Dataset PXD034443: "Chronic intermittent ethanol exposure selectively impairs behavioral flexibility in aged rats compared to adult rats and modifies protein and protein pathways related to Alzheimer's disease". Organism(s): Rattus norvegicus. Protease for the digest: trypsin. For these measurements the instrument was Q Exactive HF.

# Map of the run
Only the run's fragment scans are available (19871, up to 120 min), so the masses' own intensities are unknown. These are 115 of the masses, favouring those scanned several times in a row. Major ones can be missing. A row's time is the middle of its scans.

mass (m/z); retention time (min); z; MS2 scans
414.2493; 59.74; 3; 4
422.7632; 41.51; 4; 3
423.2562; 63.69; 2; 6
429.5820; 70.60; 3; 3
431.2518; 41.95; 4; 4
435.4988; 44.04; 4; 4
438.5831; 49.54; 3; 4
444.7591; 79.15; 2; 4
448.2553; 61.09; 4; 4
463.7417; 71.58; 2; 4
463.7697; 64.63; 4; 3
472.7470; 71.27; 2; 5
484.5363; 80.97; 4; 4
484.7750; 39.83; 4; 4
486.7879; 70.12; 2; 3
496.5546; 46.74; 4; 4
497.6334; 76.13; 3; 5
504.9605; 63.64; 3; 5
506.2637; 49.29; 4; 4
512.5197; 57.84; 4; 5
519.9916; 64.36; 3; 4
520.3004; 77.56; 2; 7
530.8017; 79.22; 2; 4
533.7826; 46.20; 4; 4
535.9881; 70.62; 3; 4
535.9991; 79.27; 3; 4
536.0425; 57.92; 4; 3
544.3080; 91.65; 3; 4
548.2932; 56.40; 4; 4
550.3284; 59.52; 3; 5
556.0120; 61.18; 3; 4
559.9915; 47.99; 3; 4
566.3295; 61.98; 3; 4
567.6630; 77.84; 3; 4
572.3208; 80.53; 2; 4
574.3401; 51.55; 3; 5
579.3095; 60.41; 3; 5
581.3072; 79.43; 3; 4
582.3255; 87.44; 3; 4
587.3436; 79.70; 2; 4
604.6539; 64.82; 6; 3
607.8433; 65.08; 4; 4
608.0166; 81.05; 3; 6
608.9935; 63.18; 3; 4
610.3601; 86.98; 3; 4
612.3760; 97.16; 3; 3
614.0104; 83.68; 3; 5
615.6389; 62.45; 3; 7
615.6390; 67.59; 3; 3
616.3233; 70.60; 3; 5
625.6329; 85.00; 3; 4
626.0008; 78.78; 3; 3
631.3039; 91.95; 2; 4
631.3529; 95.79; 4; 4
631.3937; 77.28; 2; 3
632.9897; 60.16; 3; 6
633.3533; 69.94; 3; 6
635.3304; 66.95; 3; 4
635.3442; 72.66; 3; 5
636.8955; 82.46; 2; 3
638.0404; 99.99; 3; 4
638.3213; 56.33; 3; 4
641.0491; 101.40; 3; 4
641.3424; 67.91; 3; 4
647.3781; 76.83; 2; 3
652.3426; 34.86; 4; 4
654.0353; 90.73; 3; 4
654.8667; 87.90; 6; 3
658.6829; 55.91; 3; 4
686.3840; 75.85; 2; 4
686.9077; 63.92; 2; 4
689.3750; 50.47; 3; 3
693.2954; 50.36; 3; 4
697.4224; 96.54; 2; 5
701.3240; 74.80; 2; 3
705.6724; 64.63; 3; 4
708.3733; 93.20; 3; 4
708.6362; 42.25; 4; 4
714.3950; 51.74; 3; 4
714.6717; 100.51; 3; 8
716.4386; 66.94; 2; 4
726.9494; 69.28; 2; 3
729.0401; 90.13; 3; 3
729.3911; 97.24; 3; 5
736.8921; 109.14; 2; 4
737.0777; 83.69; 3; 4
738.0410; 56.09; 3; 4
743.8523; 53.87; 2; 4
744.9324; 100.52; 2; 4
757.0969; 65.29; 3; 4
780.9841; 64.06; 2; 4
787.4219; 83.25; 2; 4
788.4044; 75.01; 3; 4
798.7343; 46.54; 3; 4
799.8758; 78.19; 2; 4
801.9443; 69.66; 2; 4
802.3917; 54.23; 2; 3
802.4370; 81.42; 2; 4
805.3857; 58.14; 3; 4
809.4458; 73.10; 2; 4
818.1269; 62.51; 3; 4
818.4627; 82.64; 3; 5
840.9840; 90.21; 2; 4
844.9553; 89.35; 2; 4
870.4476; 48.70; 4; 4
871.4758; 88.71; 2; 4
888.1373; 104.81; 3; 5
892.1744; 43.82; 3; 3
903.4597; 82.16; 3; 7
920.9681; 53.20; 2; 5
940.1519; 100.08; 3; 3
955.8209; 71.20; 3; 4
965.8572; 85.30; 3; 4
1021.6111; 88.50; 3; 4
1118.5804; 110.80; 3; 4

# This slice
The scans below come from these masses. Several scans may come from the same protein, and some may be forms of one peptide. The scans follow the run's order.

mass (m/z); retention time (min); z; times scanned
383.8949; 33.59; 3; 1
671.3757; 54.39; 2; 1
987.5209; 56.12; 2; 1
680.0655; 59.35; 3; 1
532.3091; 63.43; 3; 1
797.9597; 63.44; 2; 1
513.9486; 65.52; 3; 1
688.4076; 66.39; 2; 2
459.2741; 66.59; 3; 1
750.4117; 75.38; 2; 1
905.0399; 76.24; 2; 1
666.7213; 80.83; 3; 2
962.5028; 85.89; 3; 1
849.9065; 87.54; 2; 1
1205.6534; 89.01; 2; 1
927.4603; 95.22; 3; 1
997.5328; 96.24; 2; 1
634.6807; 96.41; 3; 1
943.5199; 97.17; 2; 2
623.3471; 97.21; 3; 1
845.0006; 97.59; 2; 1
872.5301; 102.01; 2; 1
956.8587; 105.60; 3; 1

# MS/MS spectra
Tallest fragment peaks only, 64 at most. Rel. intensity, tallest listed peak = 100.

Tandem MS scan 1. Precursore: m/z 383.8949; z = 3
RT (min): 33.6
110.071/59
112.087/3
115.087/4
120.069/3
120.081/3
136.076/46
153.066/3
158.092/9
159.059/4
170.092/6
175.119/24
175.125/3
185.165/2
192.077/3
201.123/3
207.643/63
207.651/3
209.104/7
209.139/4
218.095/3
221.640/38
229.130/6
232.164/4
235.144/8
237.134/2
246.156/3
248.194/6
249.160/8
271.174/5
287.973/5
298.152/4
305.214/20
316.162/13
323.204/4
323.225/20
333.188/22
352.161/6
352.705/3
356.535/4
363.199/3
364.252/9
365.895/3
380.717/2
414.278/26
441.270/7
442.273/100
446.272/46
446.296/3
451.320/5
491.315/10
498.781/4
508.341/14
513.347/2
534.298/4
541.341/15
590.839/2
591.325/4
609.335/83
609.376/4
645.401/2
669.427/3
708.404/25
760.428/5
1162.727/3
Putative peptide: [+304.2071]-HVYLSAR, probability 99%
Source protein: NADH-cytochrome b5 reductase 1 (Cyb5r1, Q5EB81)
Marked peaks: b1 = 442.273, y5 = 609.335, imm H = 110.071, y4 = 446.272, imm Y = 136.076, b1 2+ = 221.640, a1 = 414.278, y6 = 708.404, y1 = 175.119, y3 = 333.188, intact tag = 305.214, b2 = 541.341, y3-NH3 = 316.162, y1-NH3 = 158.092, y2-NH3 = 229.130, b2 2+ = 271.174, y5-H2O = 591.325, b3 2+ = 352.705, int(LS) = 201.123, imm R-NH3 = 112.087, y2 = 246.156, a2 = 513.347

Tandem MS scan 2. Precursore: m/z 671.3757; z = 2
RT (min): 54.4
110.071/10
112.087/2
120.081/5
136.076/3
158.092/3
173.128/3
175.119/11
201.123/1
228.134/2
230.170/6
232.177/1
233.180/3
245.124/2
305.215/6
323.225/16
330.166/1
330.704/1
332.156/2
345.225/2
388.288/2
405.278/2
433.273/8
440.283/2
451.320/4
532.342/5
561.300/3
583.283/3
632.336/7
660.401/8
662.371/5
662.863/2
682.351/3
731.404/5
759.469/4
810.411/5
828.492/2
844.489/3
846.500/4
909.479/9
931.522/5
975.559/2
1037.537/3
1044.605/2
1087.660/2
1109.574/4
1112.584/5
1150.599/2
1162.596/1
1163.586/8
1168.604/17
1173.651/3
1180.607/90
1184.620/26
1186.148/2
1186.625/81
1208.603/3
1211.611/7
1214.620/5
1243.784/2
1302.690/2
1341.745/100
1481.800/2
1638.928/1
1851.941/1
Putative peptide: [+304.2071]-QVQVSFSSR, probability 99%
Source protein: Dmx-like 2 (Dmxl2, F1M3W5)
Marked peaks: p = 1341.745, y1 = 175.119, y8 = 909.479, b1 = 433.273, b3 = 660.401, intact tag = 305.215, y7 = 810.411, imm F = 120.081, p-H2O 2+ = 662.371, b2 = 532.342, b5 = 846.500, b4 = 759.469, y1-NH3 = 158.092, y6 = 682.351, y5 = 583.283, b5-H2O = 828.492, y3-NH3 = 332.156, b6-H2O = 975.559, imm R-NH3 = 112.087, b8-NH3 = 1150.599, y2-NH3 = 245.124, p-NH3 2+ = 662.863, a1 = 405.278

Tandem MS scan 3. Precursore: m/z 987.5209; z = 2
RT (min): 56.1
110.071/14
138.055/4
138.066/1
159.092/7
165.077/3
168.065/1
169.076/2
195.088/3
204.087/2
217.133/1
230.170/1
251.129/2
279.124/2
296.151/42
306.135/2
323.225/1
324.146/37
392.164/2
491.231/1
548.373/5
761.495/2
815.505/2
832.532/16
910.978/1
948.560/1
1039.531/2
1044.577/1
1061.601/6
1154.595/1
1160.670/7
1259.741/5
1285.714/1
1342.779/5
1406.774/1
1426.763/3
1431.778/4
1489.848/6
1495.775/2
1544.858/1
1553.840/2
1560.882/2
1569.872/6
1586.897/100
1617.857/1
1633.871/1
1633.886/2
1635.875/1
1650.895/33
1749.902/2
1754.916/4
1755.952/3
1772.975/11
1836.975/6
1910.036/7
Putative peptide: HWPFM[+15.9949]VVNDAGRPK[+304.2071], probability 99%
Source protein: Heat shock cognate 71 kDa protein (Hspa8, P63018)
Marked peaks: y12-CH4SO = 1586.897, a2 = 296.151, b2 = 324.146, y12 = 1650.895, y5 = 832.532, imm H = 110.071, y13-CH4SO = 1772.975, imm W = 159.092, y8 = 1160.670, y11-CH4SO = 1489.848, y13 = 1836.975, y7 = 1061.601, y9 = 1259.741, y2 = 548.373, y10-CH4SO = 1342.779, int(PFM[+15.9949]) = 392.164, y11 = 1553.840, y4 = 761.495, y5-NH3 = 815.505, b2-H2O = 306.135, y7-NH3 = 1044.577, y10 = 1406.774, y12-NH3 = 1633.871, int(PFM[+15.9949]V) = 491.231

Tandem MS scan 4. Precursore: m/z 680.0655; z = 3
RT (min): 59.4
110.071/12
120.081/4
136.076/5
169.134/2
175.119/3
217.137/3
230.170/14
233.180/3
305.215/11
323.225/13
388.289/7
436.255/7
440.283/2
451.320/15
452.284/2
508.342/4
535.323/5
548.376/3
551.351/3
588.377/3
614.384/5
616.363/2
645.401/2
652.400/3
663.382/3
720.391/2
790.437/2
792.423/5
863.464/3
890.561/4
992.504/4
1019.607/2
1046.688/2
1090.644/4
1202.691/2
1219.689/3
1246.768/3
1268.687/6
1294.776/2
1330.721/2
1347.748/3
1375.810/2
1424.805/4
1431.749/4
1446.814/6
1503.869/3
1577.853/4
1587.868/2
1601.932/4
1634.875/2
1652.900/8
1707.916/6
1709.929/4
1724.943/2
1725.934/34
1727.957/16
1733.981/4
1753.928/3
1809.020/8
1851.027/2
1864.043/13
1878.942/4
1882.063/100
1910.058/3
Putative peptide: [+304.2071]-MVQEAEK[+304.2071]YK[+304.2071], probability 99%
Source protein: Heat shock cognate 71 kDa protein (Hspa8, P63018)
Marked peaks: y1 = 451.320, intact tag = 305.215, b1 = 436.255, imm Y = 136.076, y2 = 614.384, b4 = 792.423, b2 = 535.323, b6 = 992.504, b7 = 1424.805, y5 = 1246.768, b3 = 663.382, b5 = 863.464, y7 = 1503.869, y3 = 1046.688, b8 = 1587.868, y6 = 1375.810

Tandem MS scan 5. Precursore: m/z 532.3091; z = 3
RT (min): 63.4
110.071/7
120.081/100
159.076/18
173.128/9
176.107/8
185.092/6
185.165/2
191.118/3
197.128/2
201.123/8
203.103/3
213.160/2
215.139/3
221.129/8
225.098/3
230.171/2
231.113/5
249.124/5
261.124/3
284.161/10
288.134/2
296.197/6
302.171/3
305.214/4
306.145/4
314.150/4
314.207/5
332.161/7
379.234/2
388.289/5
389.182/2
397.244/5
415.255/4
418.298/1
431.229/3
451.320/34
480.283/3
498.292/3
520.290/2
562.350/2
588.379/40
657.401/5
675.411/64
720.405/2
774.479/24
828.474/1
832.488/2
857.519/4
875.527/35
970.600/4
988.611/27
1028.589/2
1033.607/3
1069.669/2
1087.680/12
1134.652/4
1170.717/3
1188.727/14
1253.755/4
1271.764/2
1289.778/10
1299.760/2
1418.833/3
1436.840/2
Putative peptide: SAFTTVLTVSHK[+304.2071], probability 99%
Source protein: Dmx-like 2 (Dmxl2, F1M3W5)
Marked peaks: imm F = 120.081, y3 = 675.411, y2 = 588.379, y5 = 875.527, y1 = 451.320, y6 = 988.611, y4 = 774.479, b2 = 159.076, y8 = 1188.727, y7 = 1087.680, int(TTV-H2O) = 284.161, y9 = 1289.778, int(TV-CO) = 173.128, int(FT-CO) = 221.129, int(TV) = 201.123, imm H = 110.071, int(TT-H2O) = 185.092, int(TVL-H2O) = 296.197, int(FT) = 249.124, int(FT-H2O) = 231.113, int(TVL) = 314.207, y3-H2O = 657.401, y6-H2O = 970.600, intact tag = 305.214, b3 = 306.145, y5-H2O = 857.519, int(TTVL) = 415.255, int(TTV) = 302.171, int(TT) = 203.103, y8-H2O = 1170.717, int(SH) = 225.098, y10-H2O = 1418.833, int(LT) = 215.139, y10 = 1436.840, int(LT-H2O) = 197.128, int(VL) = 213.160, int(VL-CO) = 185.165, y7-H2O = 1069.669, y9-H2O = 1271.764, y4-NH3 2+ = 379.234, b3-H2O = 288.134, b4-H2O = 389.182

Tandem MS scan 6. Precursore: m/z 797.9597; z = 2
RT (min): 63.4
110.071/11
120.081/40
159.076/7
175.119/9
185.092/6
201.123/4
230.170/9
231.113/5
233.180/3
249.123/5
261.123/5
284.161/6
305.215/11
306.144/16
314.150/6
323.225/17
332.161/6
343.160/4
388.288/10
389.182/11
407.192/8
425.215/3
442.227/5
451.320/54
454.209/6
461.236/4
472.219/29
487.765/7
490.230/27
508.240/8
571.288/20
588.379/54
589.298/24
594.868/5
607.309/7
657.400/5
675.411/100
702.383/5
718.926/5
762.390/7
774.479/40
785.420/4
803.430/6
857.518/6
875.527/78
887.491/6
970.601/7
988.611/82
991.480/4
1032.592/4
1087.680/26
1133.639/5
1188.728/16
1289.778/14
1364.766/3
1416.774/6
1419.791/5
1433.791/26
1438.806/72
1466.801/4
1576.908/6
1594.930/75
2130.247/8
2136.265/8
Same neutral mass as scan 5, at another charge and at about the same time. Shared peaks include that scan's y2, y3, y4, y5, y6, y7, y8 and y9.
Putative peptide: SAFTTVLTVSHK[+304.2071], probability 99%
Source protein: Dmx-like 2 (Dmxl2, F1M3W5)
Marked peaks: y3 = 675.411, y6 = 988.611, y5 = 875.527, y1 = 451.320, y2 = 588.379, imm F = 120.081, y4 = 774.479, b5-H2O = 490.230, y7 = 1087.680, b6-H2O = 589.298, y8 = 1188.728, b3 = 306.144, y9 = 1289.778, b4-H2O = 389.182, imm H = 110.071, intact tag = 305.215, b5 = 508.240, b4 = 407.192, b6 = 607.309, y6-H2O = 970.601, b2 = 159.076, b8-H2O = 803.430, y5-H2O = 857.518, int(FT) = 249.123, b7-H2O = 702.383, y8 2+ = 594.868, y10 2+ = 718.926, int(FT-H2O) = 231.113, y3-H2O = 657.400, int(TV) = 201.123, int(TVSH) = 425.215

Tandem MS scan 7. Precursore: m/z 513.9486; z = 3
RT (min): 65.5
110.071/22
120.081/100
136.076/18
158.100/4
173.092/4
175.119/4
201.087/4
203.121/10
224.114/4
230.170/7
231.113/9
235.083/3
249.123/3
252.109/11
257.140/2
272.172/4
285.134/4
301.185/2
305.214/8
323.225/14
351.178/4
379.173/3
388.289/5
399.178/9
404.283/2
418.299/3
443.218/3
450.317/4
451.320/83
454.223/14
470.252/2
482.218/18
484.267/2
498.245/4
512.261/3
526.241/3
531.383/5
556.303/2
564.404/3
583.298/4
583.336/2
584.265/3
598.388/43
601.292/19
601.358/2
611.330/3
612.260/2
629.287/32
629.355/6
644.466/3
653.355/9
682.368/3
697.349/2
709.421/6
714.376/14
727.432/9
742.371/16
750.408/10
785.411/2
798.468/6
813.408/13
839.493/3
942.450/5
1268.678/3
Putative peptide: MVNHFIAEFK[+304.2071], probability 99%
Source protein: Heat shock cognate 71 kDa protein (Hspa8, P63018)
Marked peaks: imm F = 120.081, y1 = 451.320, y2 = 598.388, b5 = 629.287, imm H = 110.071, a5 = 601.292, b4 = 482.218, b6 = 742.371, a4 = 454.223, a6 = 714.376, b7 = 813.408, int(NH) = 252.109, a2 = 203.121, y3 = 727.432, int(NHF) = 399.178, intact tag = 305.214, y3-H2O = 709.421, y4 = 798.468, b8 = 942.450, int(AE) = 201.087, int(VNH) = 351.178, int(AE-CO) = 173.092, int(VNHF) = 498.245, int(HF) = 285.134, int(NH-CO) = 224.114, int(NHFI) = 512.261, b5-NH3 = 612.260, int(HF-CO) = 257.140, a7 = 785.411

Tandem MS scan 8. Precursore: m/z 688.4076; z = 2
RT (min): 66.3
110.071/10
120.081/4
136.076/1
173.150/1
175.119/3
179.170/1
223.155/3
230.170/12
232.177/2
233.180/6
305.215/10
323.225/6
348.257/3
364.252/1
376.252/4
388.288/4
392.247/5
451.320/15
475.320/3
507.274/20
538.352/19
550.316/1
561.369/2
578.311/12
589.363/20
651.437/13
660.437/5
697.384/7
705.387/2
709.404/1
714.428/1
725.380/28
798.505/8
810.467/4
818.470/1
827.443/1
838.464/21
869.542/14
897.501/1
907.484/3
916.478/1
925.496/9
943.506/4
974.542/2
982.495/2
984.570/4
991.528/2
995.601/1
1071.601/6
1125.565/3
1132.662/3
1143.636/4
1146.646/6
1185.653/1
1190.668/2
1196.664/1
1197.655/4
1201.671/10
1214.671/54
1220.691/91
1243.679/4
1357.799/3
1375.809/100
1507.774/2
Putative peptide: [+304.2071]-SDAFLSK[+304.2071], probability 99%
Source protein: Dmx-like 2 (Dmxl2, F1M3W5)
Marked peaks: p = 1375.809, b4 = 725.380, b5 = 838.464, b2 = 507.274, y2 = 538.352, y1 = 451.320, y5 = 869.542, y3 = 651.437, b3 = 578.311, intact tag = 305.215, b6 = 925.496, y4 = 798.505, a4 = 697.384, b1 = 392.247, y6 = 984.570, imm F = 120.081, a5 = 810.467, b6-H2O = 907.484, a3 = 550.316, a6 = 897.501, a1 = 364.252

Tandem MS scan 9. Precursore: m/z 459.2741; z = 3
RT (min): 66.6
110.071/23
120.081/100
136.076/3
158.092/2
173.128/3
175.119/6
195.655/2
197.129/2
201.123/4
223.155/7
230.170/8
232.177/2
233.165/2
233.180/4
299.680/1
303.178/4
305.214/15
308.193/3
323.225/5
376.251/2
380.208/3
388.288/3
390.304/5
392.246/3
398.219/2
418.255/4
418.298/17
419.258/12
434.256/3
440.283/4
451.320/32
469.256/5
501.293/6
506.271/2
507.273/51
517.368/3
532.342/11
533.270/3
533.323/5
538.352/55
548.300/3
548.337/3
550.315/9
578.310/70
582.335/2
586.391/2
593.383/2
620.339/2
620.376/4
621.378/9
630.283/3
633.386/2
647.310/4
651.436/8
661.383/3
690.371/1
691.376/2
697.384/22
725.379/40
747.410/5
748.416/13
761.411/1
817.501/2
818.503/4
The same neutral mass as scan 8, at another charge and at about the same time. Recurring here: scan 8's b1, b2, b3, b4, y1, y2 and y3.
Putative peptide: [+304.2071]-SDAFLSK[+304.2071], probability 99%
Source protein: Dmx-like 2 (Dmxl2, F1M3W5)
Marked peaks: imm F = 120.081, b3 = 578.310, y2 = 538.352, b2 = 507.273, b4 = 725.379, y1 = 451.320, a4 = 697.384, intact tag = 305.214, a3 = 550.315, y3 = 651.436, int(LS) = 201.123, int(LS-CO) = 173.128, b1 = 392.246

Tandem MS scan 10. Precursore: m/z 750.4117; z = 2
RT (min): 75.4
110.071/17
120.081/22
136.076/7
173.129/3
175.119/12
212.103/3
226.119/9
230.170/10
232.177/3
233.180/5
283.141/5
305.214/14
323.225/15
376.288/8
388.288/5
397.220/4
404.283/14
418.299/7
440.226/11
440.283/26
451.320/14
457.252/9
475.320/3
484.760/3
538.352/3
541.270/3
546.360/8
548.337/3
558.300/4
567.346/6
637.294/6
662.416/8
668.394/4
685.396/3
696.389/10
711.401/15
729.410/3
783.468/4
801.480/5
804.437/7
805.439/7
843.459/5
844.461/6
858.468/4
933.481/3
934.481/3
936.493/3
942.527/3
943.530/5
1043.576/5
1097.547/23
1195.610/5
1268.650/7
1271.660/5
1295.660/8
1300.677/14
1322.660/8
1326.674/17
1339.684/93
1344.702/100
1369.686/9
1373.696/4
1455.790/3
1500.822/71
Putative peptide: [+304.2071]-VYEFVTPGGAR, probability 99%
Source protein: Interferon regulatory factor 3 (Irf3, F7EXX5)
Marked peaks: imm F = 120.081, intact tag = 305.214, b1 = 404.283, y1 = 175.119, y5-NH3 = 440.226, b3 = 696.389, y5 = 457.252, a1 = 376.288, imm Y = 136.076, y8 isotope = 805.439, y8 = 804.437, b2 = 567.346, b6 = 1043.576, b4 = 843.459, a3 = 668.394, y6 = 558.300, b5 = 942.527, y9 = 933.481, y6-NH3 = 541.270

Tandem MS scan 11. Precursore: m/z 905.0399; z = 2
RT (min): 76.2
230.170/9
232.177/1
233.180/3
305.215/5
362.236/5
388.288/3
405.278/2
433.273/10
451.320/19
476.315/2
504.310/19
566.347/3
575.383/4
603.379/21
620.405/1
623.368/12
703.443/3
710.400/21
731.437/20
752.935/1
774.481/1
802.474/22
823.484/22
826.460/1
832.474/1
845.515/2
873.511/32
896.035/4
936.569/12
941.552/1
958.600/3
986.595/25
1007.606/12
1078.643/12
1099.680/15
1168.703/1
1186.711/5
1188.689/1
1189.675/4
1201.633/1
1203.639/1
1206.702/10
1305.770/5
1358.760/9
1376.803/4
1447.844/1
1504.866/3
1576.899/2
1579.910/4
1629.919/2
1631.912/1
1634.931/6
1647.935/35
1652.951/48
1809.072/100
Putative peptide: [+304.2071]-GAAVQAAILSGDK[+304.2071], probability 99%
Source protein: Heat shock cognate 71 kDa protein (Hspa8, P63018)
Marked peaks: p = 1809.072, b7 = 873.511, b8 = 986.595, y5 = 823.484, b6 = 802.474, y4 = 710.400, b4 = 603.379, b5 = 731.437, y1 = 451.320, b3 = 504.310, b9 = 1099.680, y7 = 1007.606, y6 = 936.569, y3 = 623.368, y8 = 1078.643, y9 = 1206.702, b2 = 433.273, b12 = 1358.760, intact tag = 305.215, y10 = 1305.770, b1 = 362.236, b10 = 1186.711, y11 = 1376.803, p-H2O 2+ = 896.035, y9-NH3 = 1189.675, a4 = 575.383, y2 = 566.347, a5 = 703.443, a8 = 958.600, a3 = 476.315, a2 = 405.278, a7 = 845.515, y12 = 1447.844, y9-H2O = 1188.689, b10-H2O = 1168.703, a6 = 774.481

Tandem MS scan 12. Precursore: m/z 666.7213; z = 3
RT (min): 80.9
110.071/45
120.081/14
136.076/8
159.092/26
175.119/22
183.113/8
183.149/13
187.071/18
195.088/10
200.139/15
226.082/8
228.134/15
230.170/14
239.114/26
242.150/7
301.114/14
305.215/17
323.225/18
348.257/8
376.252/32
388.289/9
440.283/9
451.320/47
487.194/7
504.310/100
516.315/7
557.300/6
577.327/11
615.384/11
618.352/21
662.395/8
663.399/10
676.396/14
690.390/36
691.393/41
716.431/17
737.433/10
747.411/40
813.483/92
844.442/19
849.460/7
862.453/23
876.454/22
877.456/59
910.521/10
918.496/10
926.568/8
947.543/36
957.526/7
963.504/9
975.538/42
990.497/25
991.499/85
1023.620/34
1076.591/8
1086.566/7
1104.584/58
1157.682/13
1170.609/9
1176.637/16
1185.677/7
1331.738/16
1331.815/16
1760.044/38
Putative peptide: THPRPSVSLPLPTVLLDR, probability 99%
Source protein: Dmx-like 2 (Dmxl2, F1M3W5)
Marked peaks: y7 = 813.483, imm H = 110.071, b9 = 975.538, y16 = 1760.044, a9 = 947.543, y9 = 1023.620, b2 = 239.114, b8 = 862.453, y1 = 175.119, b8-H2O = 844.442, y6 = 716.431, a11 = 1157.682, y5 = 615.384, y8 = 926.568, y4 = 516.315, b9-H2O = 957.526, b11 = 1185.677

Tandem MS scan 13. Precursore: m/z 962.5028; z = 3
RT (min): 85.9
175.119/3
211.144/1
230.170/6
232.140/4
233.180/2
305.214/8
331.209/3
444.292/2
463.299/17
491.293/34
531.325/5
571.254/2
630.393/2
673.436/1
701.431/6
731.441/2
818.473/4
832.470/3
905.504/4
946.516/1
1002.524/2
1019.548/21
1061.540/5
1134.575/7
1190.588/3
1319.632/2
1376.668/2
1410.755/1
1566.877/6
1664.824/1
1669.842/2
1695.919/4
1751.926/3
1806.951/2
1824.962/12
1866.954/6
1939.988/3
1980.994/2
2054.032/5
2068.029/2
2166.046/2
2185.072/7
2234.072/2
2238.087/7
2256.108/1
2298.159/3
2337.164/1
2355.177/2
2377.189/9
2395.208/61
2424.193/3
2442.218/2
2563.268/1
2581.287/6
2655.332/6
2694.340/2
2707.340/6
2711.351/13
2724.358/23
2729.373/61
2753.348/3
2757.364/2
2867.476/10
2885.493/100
Putative peptide: [+304.2071]-WPLMNDEEK[+304.2071]DNSSTVSIVGR, probability 99%
Source protein: Dmx-like 2 (Dmxl2, F1M3W5)
Marked peaks: p = 2885.493, y19 = 2395.208, b1 = 491.293, y10 = 1019.548, a1 = 463.299, y14 = 1824.962, y19-H2O = 2377.189, intact tag = 305.214, y17 = 2185.072, b14-H2O = 2238.087, y11 = 1134.575, y12 = 1566.877, b10 = 1866.954, b3 = 701.431, y5 = 531.325, y16 = 2054.032, b6 = 1061.540, y9 = 905.504, y13 = 1695.919, y2 = 232.140, y8 = 818.473, y1 = 175.119, b4 = 832.470, y3 = 331.209, y15 = 1939.988, y18 = 2298.159, b9 = 1751.926, b16-H2O = 2424.193, b7 = 1190.588, y14-H2O = 1806.951, y7 = 731.441, b19-NH3 = 2694.340, y6 = 630.393, b12 = 2068.029, b16 = 2442.218, b8 = 1319.632, int(PLMND) = 571.254, y4 = 444.292, b11 = 1980.994, b15 = 2355.177, y10-NH3 = 1002.524, b5 = 946.516, b14 = 2256.108, int(PL) = 211.144, b15-H2O = 2337.164, a3 = 673.436

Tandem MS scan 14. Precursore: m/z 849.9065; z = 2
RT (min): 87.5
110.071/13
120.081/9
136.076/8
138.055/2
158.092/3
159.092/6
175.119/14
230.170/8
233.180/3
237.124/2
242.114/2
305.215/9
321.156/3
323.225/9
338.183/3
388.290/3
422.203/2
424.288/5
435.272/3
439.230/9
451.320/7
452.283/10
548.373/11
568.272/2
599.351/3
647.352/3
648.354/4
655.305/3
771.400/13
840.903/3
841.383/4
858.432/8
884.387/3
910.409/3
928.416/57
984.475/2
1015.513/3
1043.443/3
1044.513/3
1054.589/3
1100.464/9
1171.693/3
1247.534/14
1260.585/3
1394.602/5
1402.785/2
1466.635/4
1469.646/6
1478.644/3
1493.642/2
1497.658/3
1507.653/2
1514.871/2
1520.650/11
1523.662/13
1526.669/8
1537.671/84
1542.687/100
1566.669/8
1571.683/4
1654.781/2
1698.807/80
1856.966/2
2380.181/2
Putative peptide: [+304.2071]-FFGN[+0.9840]SWSETYR, probability 99%
Source protein: Aflatoxin B1 aldehyde reductase member 2 (Akr7a2, Q8CG45)
Marked peaks: p = 1698.807, y7 = 928.416, y10 = 1247.534, y1 = 175.119, b4 = 771.400, b1 = 452.283, y9 = 1100.464, y3 = 439.230, imm F = 120.081, intact tag = 305.215, imm Y = 136.076, b5 = 858.432, imm W = 159.092, a1 = 424.288, y6 = 841.383, y2-NH3 = 321.156, y1-NH3 = 158.092, b6 = 1044.513, p-H2O 2+ = 840.903, b2 = 599.351, y2 = 338.183, y7-H2O = 910.409, b8 = 1260.585, y8 = 1043.443, y5 = 655.305, y3-NH3 = 422.203, y4 = 568.272

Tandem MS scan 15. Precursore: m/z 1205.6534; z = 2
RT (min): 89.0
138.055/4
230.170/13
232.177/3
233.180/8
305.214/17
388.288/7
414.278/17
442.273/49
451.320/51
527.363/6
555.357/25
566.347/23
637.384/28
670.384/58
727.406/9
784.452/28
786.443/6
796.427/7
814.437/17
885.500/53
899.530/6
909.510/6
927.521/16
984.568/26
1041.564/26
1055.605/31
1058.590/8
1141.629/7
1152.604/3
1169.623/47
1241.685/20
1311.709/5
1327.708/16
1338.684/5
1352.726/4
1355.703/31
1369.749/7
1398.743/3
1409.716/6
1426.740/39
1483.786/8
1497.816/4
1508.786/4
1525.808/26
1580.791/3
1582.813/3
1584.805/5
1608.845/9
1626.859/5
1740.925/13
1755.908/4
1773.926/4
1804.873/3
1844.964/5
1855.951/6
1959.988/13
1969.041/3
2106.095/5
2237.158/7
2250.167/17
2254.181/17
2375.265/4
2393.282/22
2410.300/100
Putative peptide: [+304.2071]-HIDGSLNQWAVTFADK[+304.2071], probability 99%
Source protein: Dmx-like 2 (Dmxl2, F1M3W5)
Marked peaks: p = 2410.300, b3 = 670.384, y5 = 885.500, y1 = 451.320, b1 = 442.273, b8 = 1169.623, b10 = 1426.740, y7 = 1055.605, b9 = 1355.703, y4 = 784.452, y3 = 637.384, b7 = 1041.564, y6 = 984.568, b11 = 1525.808, b2 = 555.357, y2 = 566.347, y8 = 1241.685, b5 = 814.437, a1 = 414.278, intact tag = 305.214, a9 = 1327.708, b6 = 927.521, y13 = 1740.925, b15 = 1959.988, b4 = 727.406, b12-H2O = 1608.845, y10 = 1483.786, a8 = 1141.629, b5-H2O = 796.427, y9 = 1369.749, y14 = 1855.951, a5 = 786.443, b6-H2O = 909.510, a2 = 527.363, a6 = 899.530, b10-NH3 = 1409.716, b12 = 1626.859, b9-NH3 = 1338.684, b14 = 1844.964, y9-NH3 = 1352.726, b13 = 1773.926, b13-H2O = 1755.908, a11 = 1497.816, b11-NH3 = 1508.786, a10 = 1398.743, b8-NH3 = 1152.604, y15 = 1969.041

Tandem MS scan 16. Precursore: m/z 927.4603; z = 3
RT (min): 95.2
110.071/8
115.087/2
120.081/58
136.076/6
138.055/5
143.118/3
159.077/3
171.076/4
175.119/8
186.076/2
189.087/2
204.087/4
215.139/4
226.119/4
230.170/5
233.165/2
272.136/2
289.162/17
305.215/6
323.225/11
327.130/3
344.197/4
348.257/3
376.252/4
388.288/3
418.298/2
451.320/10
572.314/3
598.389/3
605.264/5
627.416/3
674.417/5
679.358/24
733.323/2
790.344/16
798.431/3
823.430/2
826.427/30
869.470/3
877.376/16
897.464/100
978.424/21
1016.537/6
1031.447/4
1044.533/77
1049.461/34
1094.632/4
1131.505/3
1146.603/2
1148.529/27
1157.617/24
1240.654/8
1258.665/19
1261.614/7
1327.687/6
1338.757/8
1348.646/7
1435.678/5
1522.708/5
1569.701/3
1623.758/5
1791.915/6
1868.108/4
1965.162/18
Putative peptide: [+304.2071]-ATSDFAFITSSSLVATSGQSNDNR, probability 99%
Source protein: Dmx-like 2 (Dmxl2, F1M3W5)
Marked peaks: b6 = 897.464, b7 = 1044.533, imm F = 120.081, y10 = 1049.461, b5 = 826.427, y11 = 1148.529, b8 = 1157.617, b4 = 679.358, y9 = 978.424, b9 = 1258.665, y2 = 289.162, y7 = 790.344, y8 = 877.376, y1 = 175.119, b9-H2O = 1240.654, y12 = 1261.614, y13 = 1348.646, b10-H2O = 1327.687, intact tag = 305.215, a7 = 1016.537, y5 = 605.264, y16 = 1623.758, y14 = 1435.678, y15 = 1522.708, int(IT) = 215.139, int(TS-H2O) = 171.076, y10-H2O = 1031.447, b1 = 376.252, a1 = 348.257, a5 = 798.431, a6 = 869.470, y11-NH3 = 1131.505, y6 = 733.323, y2-NH3 = 272.136, int(TS) = 189.087

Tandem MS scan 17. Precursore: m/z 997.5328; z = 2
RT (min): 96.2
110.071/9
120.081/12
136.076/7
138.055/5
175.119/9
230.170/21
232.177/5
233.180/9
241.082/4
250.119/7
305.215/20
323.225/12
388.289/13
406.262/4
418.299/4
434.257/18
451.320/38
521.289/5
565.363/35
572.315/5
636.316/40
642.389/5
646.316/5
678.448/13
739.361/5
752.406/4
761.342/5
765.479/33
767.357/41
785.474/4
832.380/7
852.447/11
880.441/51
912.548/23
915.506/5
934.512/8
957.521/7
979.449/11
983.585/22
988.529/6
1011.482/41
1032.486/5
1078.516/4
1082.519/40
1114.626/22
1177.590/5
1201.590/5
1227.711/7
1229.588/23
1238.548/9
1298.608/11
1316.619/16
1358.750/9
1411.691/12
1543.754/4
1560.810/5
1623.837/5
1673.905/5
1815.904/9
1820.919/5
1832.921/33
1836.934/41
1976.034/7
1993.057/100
Putative peptide: [+304.2071]-ESDMIMAFSINK[+304.2071], probability 99%
Source protein: Dmx-like 2 (Dmxl2, F1M3W5)
Marked peaks: b5 = 880.441, b6 = 1011.482, b4 = 767.357, b3 = 636.316, b7 = 1082.519, y1 = 451.320, y2 = 565.363, y4 = 765.479, b8 = 1229.588, y5 = 912.548, y7 = 1114.626, y6 = 983.585, intact tag = 305.215, b1 = 434.257, b9 = 1316.619, y3 = 678.448, imm F = 120.081, b10-H2O = 1411.691, b9-H2O = 1298.608, a5 = 852.447, y9 = 1358.750, y8 = 1227.711, p-H2O 2+ = 988.529, y11 = 1560.810, a8 = 1201.590, b2 = 521.289, a4 = 739.361, a1 = 406.262, b11 = 1543.754

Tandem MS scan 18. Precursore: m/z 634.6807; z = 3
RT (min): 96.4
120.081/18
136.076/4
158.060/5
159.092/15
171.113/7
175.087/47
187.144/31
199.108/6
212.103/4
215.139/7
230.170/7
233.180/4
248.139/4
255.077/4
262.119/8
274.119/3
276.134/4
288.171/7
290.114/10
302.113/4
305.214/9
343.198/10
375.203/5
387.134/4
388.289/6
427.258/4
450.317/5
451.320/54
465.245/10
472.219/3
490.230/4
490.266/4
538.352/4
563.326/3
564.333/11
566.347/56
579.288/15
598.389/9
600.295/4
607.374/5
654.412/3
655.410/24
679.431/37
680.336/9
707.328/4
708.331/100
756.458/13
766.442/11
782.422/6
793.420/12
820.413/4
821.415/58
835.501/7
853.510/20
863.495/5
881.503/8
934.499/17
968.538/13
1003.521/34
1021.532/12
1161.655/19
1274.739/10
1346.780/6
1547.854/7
Putative peptide: [+304.2071]-C[+57.0215]NEIISW[+15.9949]LDK[+304.2071], probability 90%
Source protein: Heat shock cognate 71 kDa protein (Hspa8, P63018)
Marked peaks: b3 = 708.331, b4 = 821.415, y2 = 566.347, y1 = 451.320, y3 = 679.431, b6-H2O = 1003.521, b5 = 934.499, b2 = 579.288, imm W = 159.092, y5 = 968.538, b6 = 1021.532, a4 = 793.420, b1 = 465.245, int(SW[+15.9949]) = 290.114, a3 = 680.336, intact tag = 305.214, int(SW[+15.9949]-CO) = 262.119, y4 = 881.503, y4-H2O = 863.495

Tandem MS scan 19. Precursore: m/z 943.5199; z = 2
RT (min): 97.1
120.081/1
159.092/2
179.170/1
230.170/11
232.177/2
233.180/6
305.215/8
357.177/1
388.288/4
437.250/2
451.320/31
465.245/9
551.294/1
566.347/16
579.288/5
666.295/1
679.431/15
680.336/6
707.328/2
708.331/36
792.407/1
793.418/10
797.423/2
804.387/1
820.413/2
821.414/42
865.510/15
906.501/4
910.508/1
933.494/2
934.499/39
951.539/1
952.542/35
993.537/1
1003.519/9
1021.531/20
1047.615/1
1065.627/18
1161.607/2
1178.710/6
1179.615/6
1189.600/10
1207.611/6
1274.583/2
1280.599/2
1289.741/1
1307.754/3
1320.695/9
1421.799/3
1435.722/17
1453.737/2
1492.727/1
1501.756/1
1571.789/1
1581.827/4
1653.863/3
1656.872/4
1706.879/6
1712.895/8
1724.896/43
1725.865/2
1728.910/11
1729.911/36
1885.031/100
Against scan 18, this peptide measures about 16.00 Da lighter. Shared peaks include that scan's b2, b3, b4, b5, b6, y1, y2 and y3. Moved by the same mass: that scan's y4 to 865.510, y5 to 952.542.
Putative peptide: [+304.2071]-C[+57.0215]NEIISWLDK[+304.2071], probability 99%
Source protein: Heat shock cognate 71 kDa protein (Hspa8, P63018)
Marked peaks: b4 = 821.414, b5 = 934.499, b3 = 708.331, y5 = 952.542, y1 = 451.320, b6 = 1021.531, y6 = 1065.627, b9 = 1435.722, y2 = 566.347, y3 = 679.431, y4 = 865.510, a4 = 793.418, b7-H2O = 1189.600, b6-H2O = 1003.519, b1 = 465.245, b8 = 1320.695, intact tag = 305.215, a3 = 680.336, y7 = 1178.710, b7 = 1207.611, a7 = 1179.615, b2 = 579.288, a5 = 906.501, y9 = 1421.799, y8 = 1307.754, a1 = 437.250, imm W = 159.092, int(NEI) = 357.177, a2 = 551.294, y8-H2O = 1289.741, a6 = 993.537, y6-H2O = 1047.615, b4-NH3 = 804.387

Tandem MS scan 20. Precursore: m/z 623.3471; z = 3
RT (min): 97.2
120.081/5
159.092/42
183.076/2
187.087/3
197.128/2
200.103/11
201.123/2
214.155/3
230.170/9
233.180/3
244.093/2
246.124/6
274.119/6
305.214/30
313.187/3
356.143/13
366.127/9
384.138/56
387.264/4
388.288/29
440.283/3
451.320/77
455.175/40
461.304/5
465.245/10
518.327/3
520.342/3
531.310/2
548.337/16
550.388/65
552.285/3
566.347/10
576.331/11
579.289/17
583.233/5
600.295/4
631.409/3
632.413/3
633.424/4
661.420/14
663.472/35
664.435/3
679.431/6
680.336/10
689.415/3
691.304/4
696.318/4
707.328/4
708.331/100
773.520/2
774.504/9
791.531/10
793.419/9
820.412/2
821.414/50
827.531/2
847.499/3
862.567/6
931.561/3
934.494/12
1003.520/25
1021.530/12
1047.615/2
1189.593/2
Compared with scan 19, this peptide measures about 18.01 Da lighter. The peaks in common include that scan's b1, b2, b3, b4, b5, b6 and y1. Moved by the same mass: that scan's y2 to 548.337, y3 to 661.420, y4 to 847.499, y6 to 1047.615.
Putative peptide: [+304.2071]-C[+57.0215]NEIISWLD[-18.0106]K[+304.2071], probability 90%
Source protein: Heat shock cognate 71 kDa protein (Hspa8, P63018)
Marked peaks: b3 = 708.331, y1 = 451.320, b4 = 821.414, imm W = 159.092, intact tag = 305.214, b6-H2O = 1003.520, b2 = 579.289, y2 = 548.337, y3 = 661.420, b6 = 1021.530, b5 = 934.494, b1 = 465.245, a3 = 680.336, a4 = 793.419, int(SW-CO) = 246.124, int(SW) = 274.119, b3-NH3 = 691.304, y4 = 847.499, int(IS) = 201.123, int(NE) = 244.093, b7-H2O = 1189.593, y6 = 1047.615, y2-NH3 = 531.310

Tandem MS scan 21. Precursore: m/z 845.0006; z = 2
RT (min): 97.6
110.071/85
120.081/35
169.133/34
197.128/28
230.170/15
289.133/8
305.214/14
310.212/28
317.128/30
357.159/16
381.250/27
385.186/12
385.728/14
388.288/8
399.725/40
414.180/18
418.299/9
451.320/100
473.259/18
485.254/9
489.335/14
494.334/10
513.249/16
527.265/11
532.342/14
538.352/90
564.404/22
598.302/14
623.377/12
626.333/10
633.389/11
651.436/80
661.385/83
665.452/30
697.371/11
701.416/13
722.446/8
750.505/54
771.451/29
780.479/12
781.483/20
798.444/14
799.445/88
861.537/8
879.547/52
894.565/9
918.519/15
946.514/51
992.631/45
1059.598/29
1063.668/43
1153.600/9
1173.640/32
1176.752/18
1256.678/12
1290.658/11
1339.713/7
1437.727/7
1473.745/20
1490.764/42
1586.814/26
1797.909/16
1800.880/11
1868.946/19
Putative peptide: VGC[+57.0215]PVLALEVLSK[+304.2071], probability 99%
Source protein: Dmx-like 2 (Dmxl2, F1M3W5)
Marked peaks: y1 = 451.320, y2 = 538.352, y3 = 651.436, y4 = 750.505, y5 = 879.547, y6 = 992.631, y7 = 1063.668, b3 = 317.128, int(PVL) = 310.212, int(PVLA) = 381.250, b4 = 414.180, y8 = 1176.752, int(C[+57.0215]PV) = 357.159, b5 = 513.249, y7 2+ = 532.342, intact tag = 305.214, int(PVLALE) = 623.377, b7 = 697.371, b6 = 626.333, int(PVLAL) = 494.334, a5 = 485.254, y5-H2O = 861.537, a3 = 289.133

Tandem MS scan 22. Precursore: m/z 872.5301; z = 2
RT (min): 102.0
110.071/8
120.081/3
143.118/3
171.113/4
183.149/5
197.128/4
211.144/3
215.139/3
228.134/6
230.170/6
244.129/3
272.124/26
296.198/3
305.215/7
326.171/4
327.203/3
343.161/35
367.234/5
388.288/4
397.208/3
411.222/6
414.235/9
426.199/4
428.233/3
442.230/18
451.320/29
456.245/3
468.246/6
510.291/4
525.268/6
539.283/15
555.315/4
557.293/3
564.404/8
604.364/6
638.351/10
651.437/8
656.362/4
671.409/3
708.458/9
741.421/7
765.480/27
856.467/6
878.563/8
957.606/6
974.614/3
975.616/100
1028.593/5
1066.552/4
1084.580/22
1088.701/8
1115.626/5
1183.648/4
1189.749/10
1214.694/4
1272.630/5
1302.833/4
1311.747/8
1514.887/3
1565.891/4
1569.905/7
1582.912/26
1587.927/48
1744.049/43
Putative peptide: DGVAVITLPLGGSIK[+304.2071], probability 99%
Source protein: Dmx-like 2 (Dmxl2, F1M3W5)
Marked peaks: y7 = 975.616, p = 1744.049, b4 = 343.161, y1 = 451.320, y5 = 765.480, b3 = 272.124, b5 = 442.230, y9 = 1189.749, b7-H2O = 638.351, y4 = 708.458, a5 = 414.235, y2 = 564.404, y8 = 1088.701, y3 = 651.437, y6 = 878.563, intact tag = 305.215, int(GVA) = 228.134, y7-H2O = 957.606, int(LP-CO) = 183.149, y10 = 1302.833, int(VA) = 171.113, b6 = 555.315, b7 = 656.362, int(IT-H2O) = 197.128, int(GVAV) = 327.203, int(VA-CO) = 143.118, int(LP) = 211.144, int(IT) = 215.139, a3 = 244.129

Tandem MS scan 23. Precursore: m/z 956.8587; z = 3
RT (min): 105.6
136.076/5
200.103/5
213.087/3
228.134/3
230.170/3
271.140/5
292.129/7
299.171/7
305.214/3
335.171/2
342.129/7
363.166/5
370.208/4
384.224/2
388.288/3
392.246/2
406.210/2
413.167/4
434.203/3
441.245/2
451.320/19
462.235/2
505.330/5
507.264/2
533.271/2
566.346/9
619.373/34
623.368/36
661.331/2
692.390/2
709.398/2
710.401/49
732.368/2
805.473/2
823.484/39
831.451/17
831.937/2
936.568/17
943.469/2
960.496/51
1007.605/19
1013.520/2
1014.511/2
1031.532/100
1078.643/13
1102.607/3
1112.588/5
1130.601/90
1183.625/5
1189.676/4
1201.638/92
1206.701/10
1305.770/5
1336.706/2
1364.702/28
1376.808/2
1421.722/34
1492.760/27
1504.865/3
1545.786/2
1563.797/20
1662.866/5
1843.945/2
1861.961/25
Against scan 11, the neutral mass is about 1059.49 Da heavier. Shared peaks include that scan's y4, y5, y6, y7, y8, y9, y10 and y11. Moved by the same mass: that scan's b1 to 1421.722 (b11 here), b2 to 1492.760 (b12 here), b3 to 1563.797 (b13 here), b4 to 1662.866 (b14 here), b6 to 1861.961 (b16 here).
Putative peptide: [+304.2071]-SINPDEAVAYGAAVQAAILSGDK[+304.2071], probability 99%
Source protein: Heat shock cognate 71 kDa protein (Hspa8, P63018)
Marked peaks: b7 = 1031.532, b9 = 1201.638, b8 = 1130.601, b6 = 960.496, y4 = 710.401, y5 = 823.484, y3 = 623.368, b11 = 1421.722, b3 = 619.373, b10 = 1364.702, b12 = 1492.760, b16 = 1861.961, b13 = 1563.797, y1 = 451.320, y7 = 1007.605, y6 = 936.568, b5 = 831.451, y8 = 1078.643, y9 = 1206.701, y2 = 566.346, int(PDE) = 342.129, int(AVQ) = 299.171, int(AYG) = 292.129, y10 = 1305.770, int(QA) = 200.103, b9-H2O = 1183.625, int(QAA) = 271.140, int(AYGA) = 363.166, imm Y = 136.076, b8-H2O = 1112.588, b14 = 1662.866, b2 = 505.330, int(AAVQ) = 370.208, y9-NH3 = 1189.676, int(PDEA) = 413.167, a8 = 1102.607, int(PD) = 213.087, int(IN) = 228.134, intact tag = 305.214, y13 = 1504.865, b13-H2O = 1545.786, b16-H2O = 1843.945, y5-H2O = 805.473, y11 = 1376.808, y4-H2O = 692.390, b6-NH3 = 943.469, b1 = 392.246, b7-H2O = 1013.520, a10 = 1336.706, int(QAAI) = 384.224, b7-NH3 = 1014.511

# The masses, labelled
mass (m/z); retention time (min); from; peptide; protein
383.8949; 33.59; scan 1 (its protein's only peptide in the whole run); [+304.2071]-HVYLSAR; Cyb5r1 (rests on one peptide)
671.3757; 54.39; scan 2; [+304.2071]-QVQVSFSSR; Dmxl2
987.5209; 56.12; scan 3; HWPFM[+15.9949]VVNDAGRPK[+304.2071]; Hspa8
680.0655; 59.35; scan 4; [+304.2071]-MVQEAEK[+304.2071]YK[+304.2071]; Hspa8
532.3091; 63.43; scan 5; SAFTTVLTVSHK[+304.2071]; Dmxl2
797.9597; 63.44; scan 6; SAFTTVLTVSHK[+304.2071]; Dmxl2
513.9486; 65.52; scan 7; MVNHFIAEFK[+304.2071]; Hspa8
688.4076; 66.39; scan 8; [+304.2071]-SDAFLSK[+304.2071]; Dmxl2
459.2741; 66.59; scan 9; [+304.2071]-SDAFLSK[+304.2071]; Dmxl2
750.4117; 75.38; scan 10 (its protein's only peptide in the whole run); [+304.2071]-VYEFVTPGGAR; Irf3 (rests on one peptide)
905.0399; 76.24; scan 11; [+304.2071]-GAAVQAAILSGDK[+304.2071]; Hspa8
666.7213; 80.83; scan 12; THPRPSVSLPLPTVLLDR; Dmxl2
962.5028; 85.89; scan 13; [+304.2071]-WPLMNDEEK[+304.2071]DNSSTVSIVGR; Dmxl2
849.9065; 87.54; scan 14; [+304.2071]-FFGN[+0.9840]SWSETYR; Akr7a2
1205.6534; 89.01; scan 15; [+304.2071]-HIDGSLNQWAVTFADK[+304.2071]; Dmxl2
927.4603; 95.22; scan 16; [+304.2071]-ATSDFAFITSSSLVATSGQSNDNR; Dmxl2
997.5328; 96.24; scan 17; [+304.2071]-ESDMIMAFSINK[+304.2071]; Dmxl2
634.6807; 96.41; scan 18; [+304.2071]-C[+57.0215]NEIISW[+15.9949]LDK[+304.2071]; Hspa8
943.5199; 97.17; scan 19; [+304.2071]-C[+57.0215]NEIISWLDK[+304.2071]; Hspa8
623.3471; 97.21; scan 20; [+304.2071]-C[+57.0215]NEIISWLD[-18.0106]K[+304.2071]; Hspa8
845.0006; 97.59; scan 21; VGC[+57.0215]PVLALEVLSK[+304.2071]; Dmxl2
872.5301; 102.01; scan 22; DGVAVITLPLGGSIK[+304.2071]; Dmxl2
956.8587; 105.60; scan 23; [+304.2071]-SINPDEAVAYGAAVQAAILSGDK[+304.2071]; Hspa8

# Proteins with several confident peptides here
- Scans 2, 5, 6, 8, 9, 12, 13, 15, 16, 17, 21 and 22: 10 peptides of Dmx-like 2 (Dmxl2, F1M3W5). These scans cover residues 476-493, 537-545, 616-643, 1053-1072, 1153-1159, 1211-1225, 1896-1908, 2679-2690 and 2874-2897 of its 3056 residues.
- Scans 3, 4, 7, 11, 18, 19, 20 and 23: 6 peptides of Heat shock cognate 71 kDa protein (Hspa8, P63018). These scans cover residues 89-102, 237-246, 362-384, 518-526 and 574-583 of its 646 residues.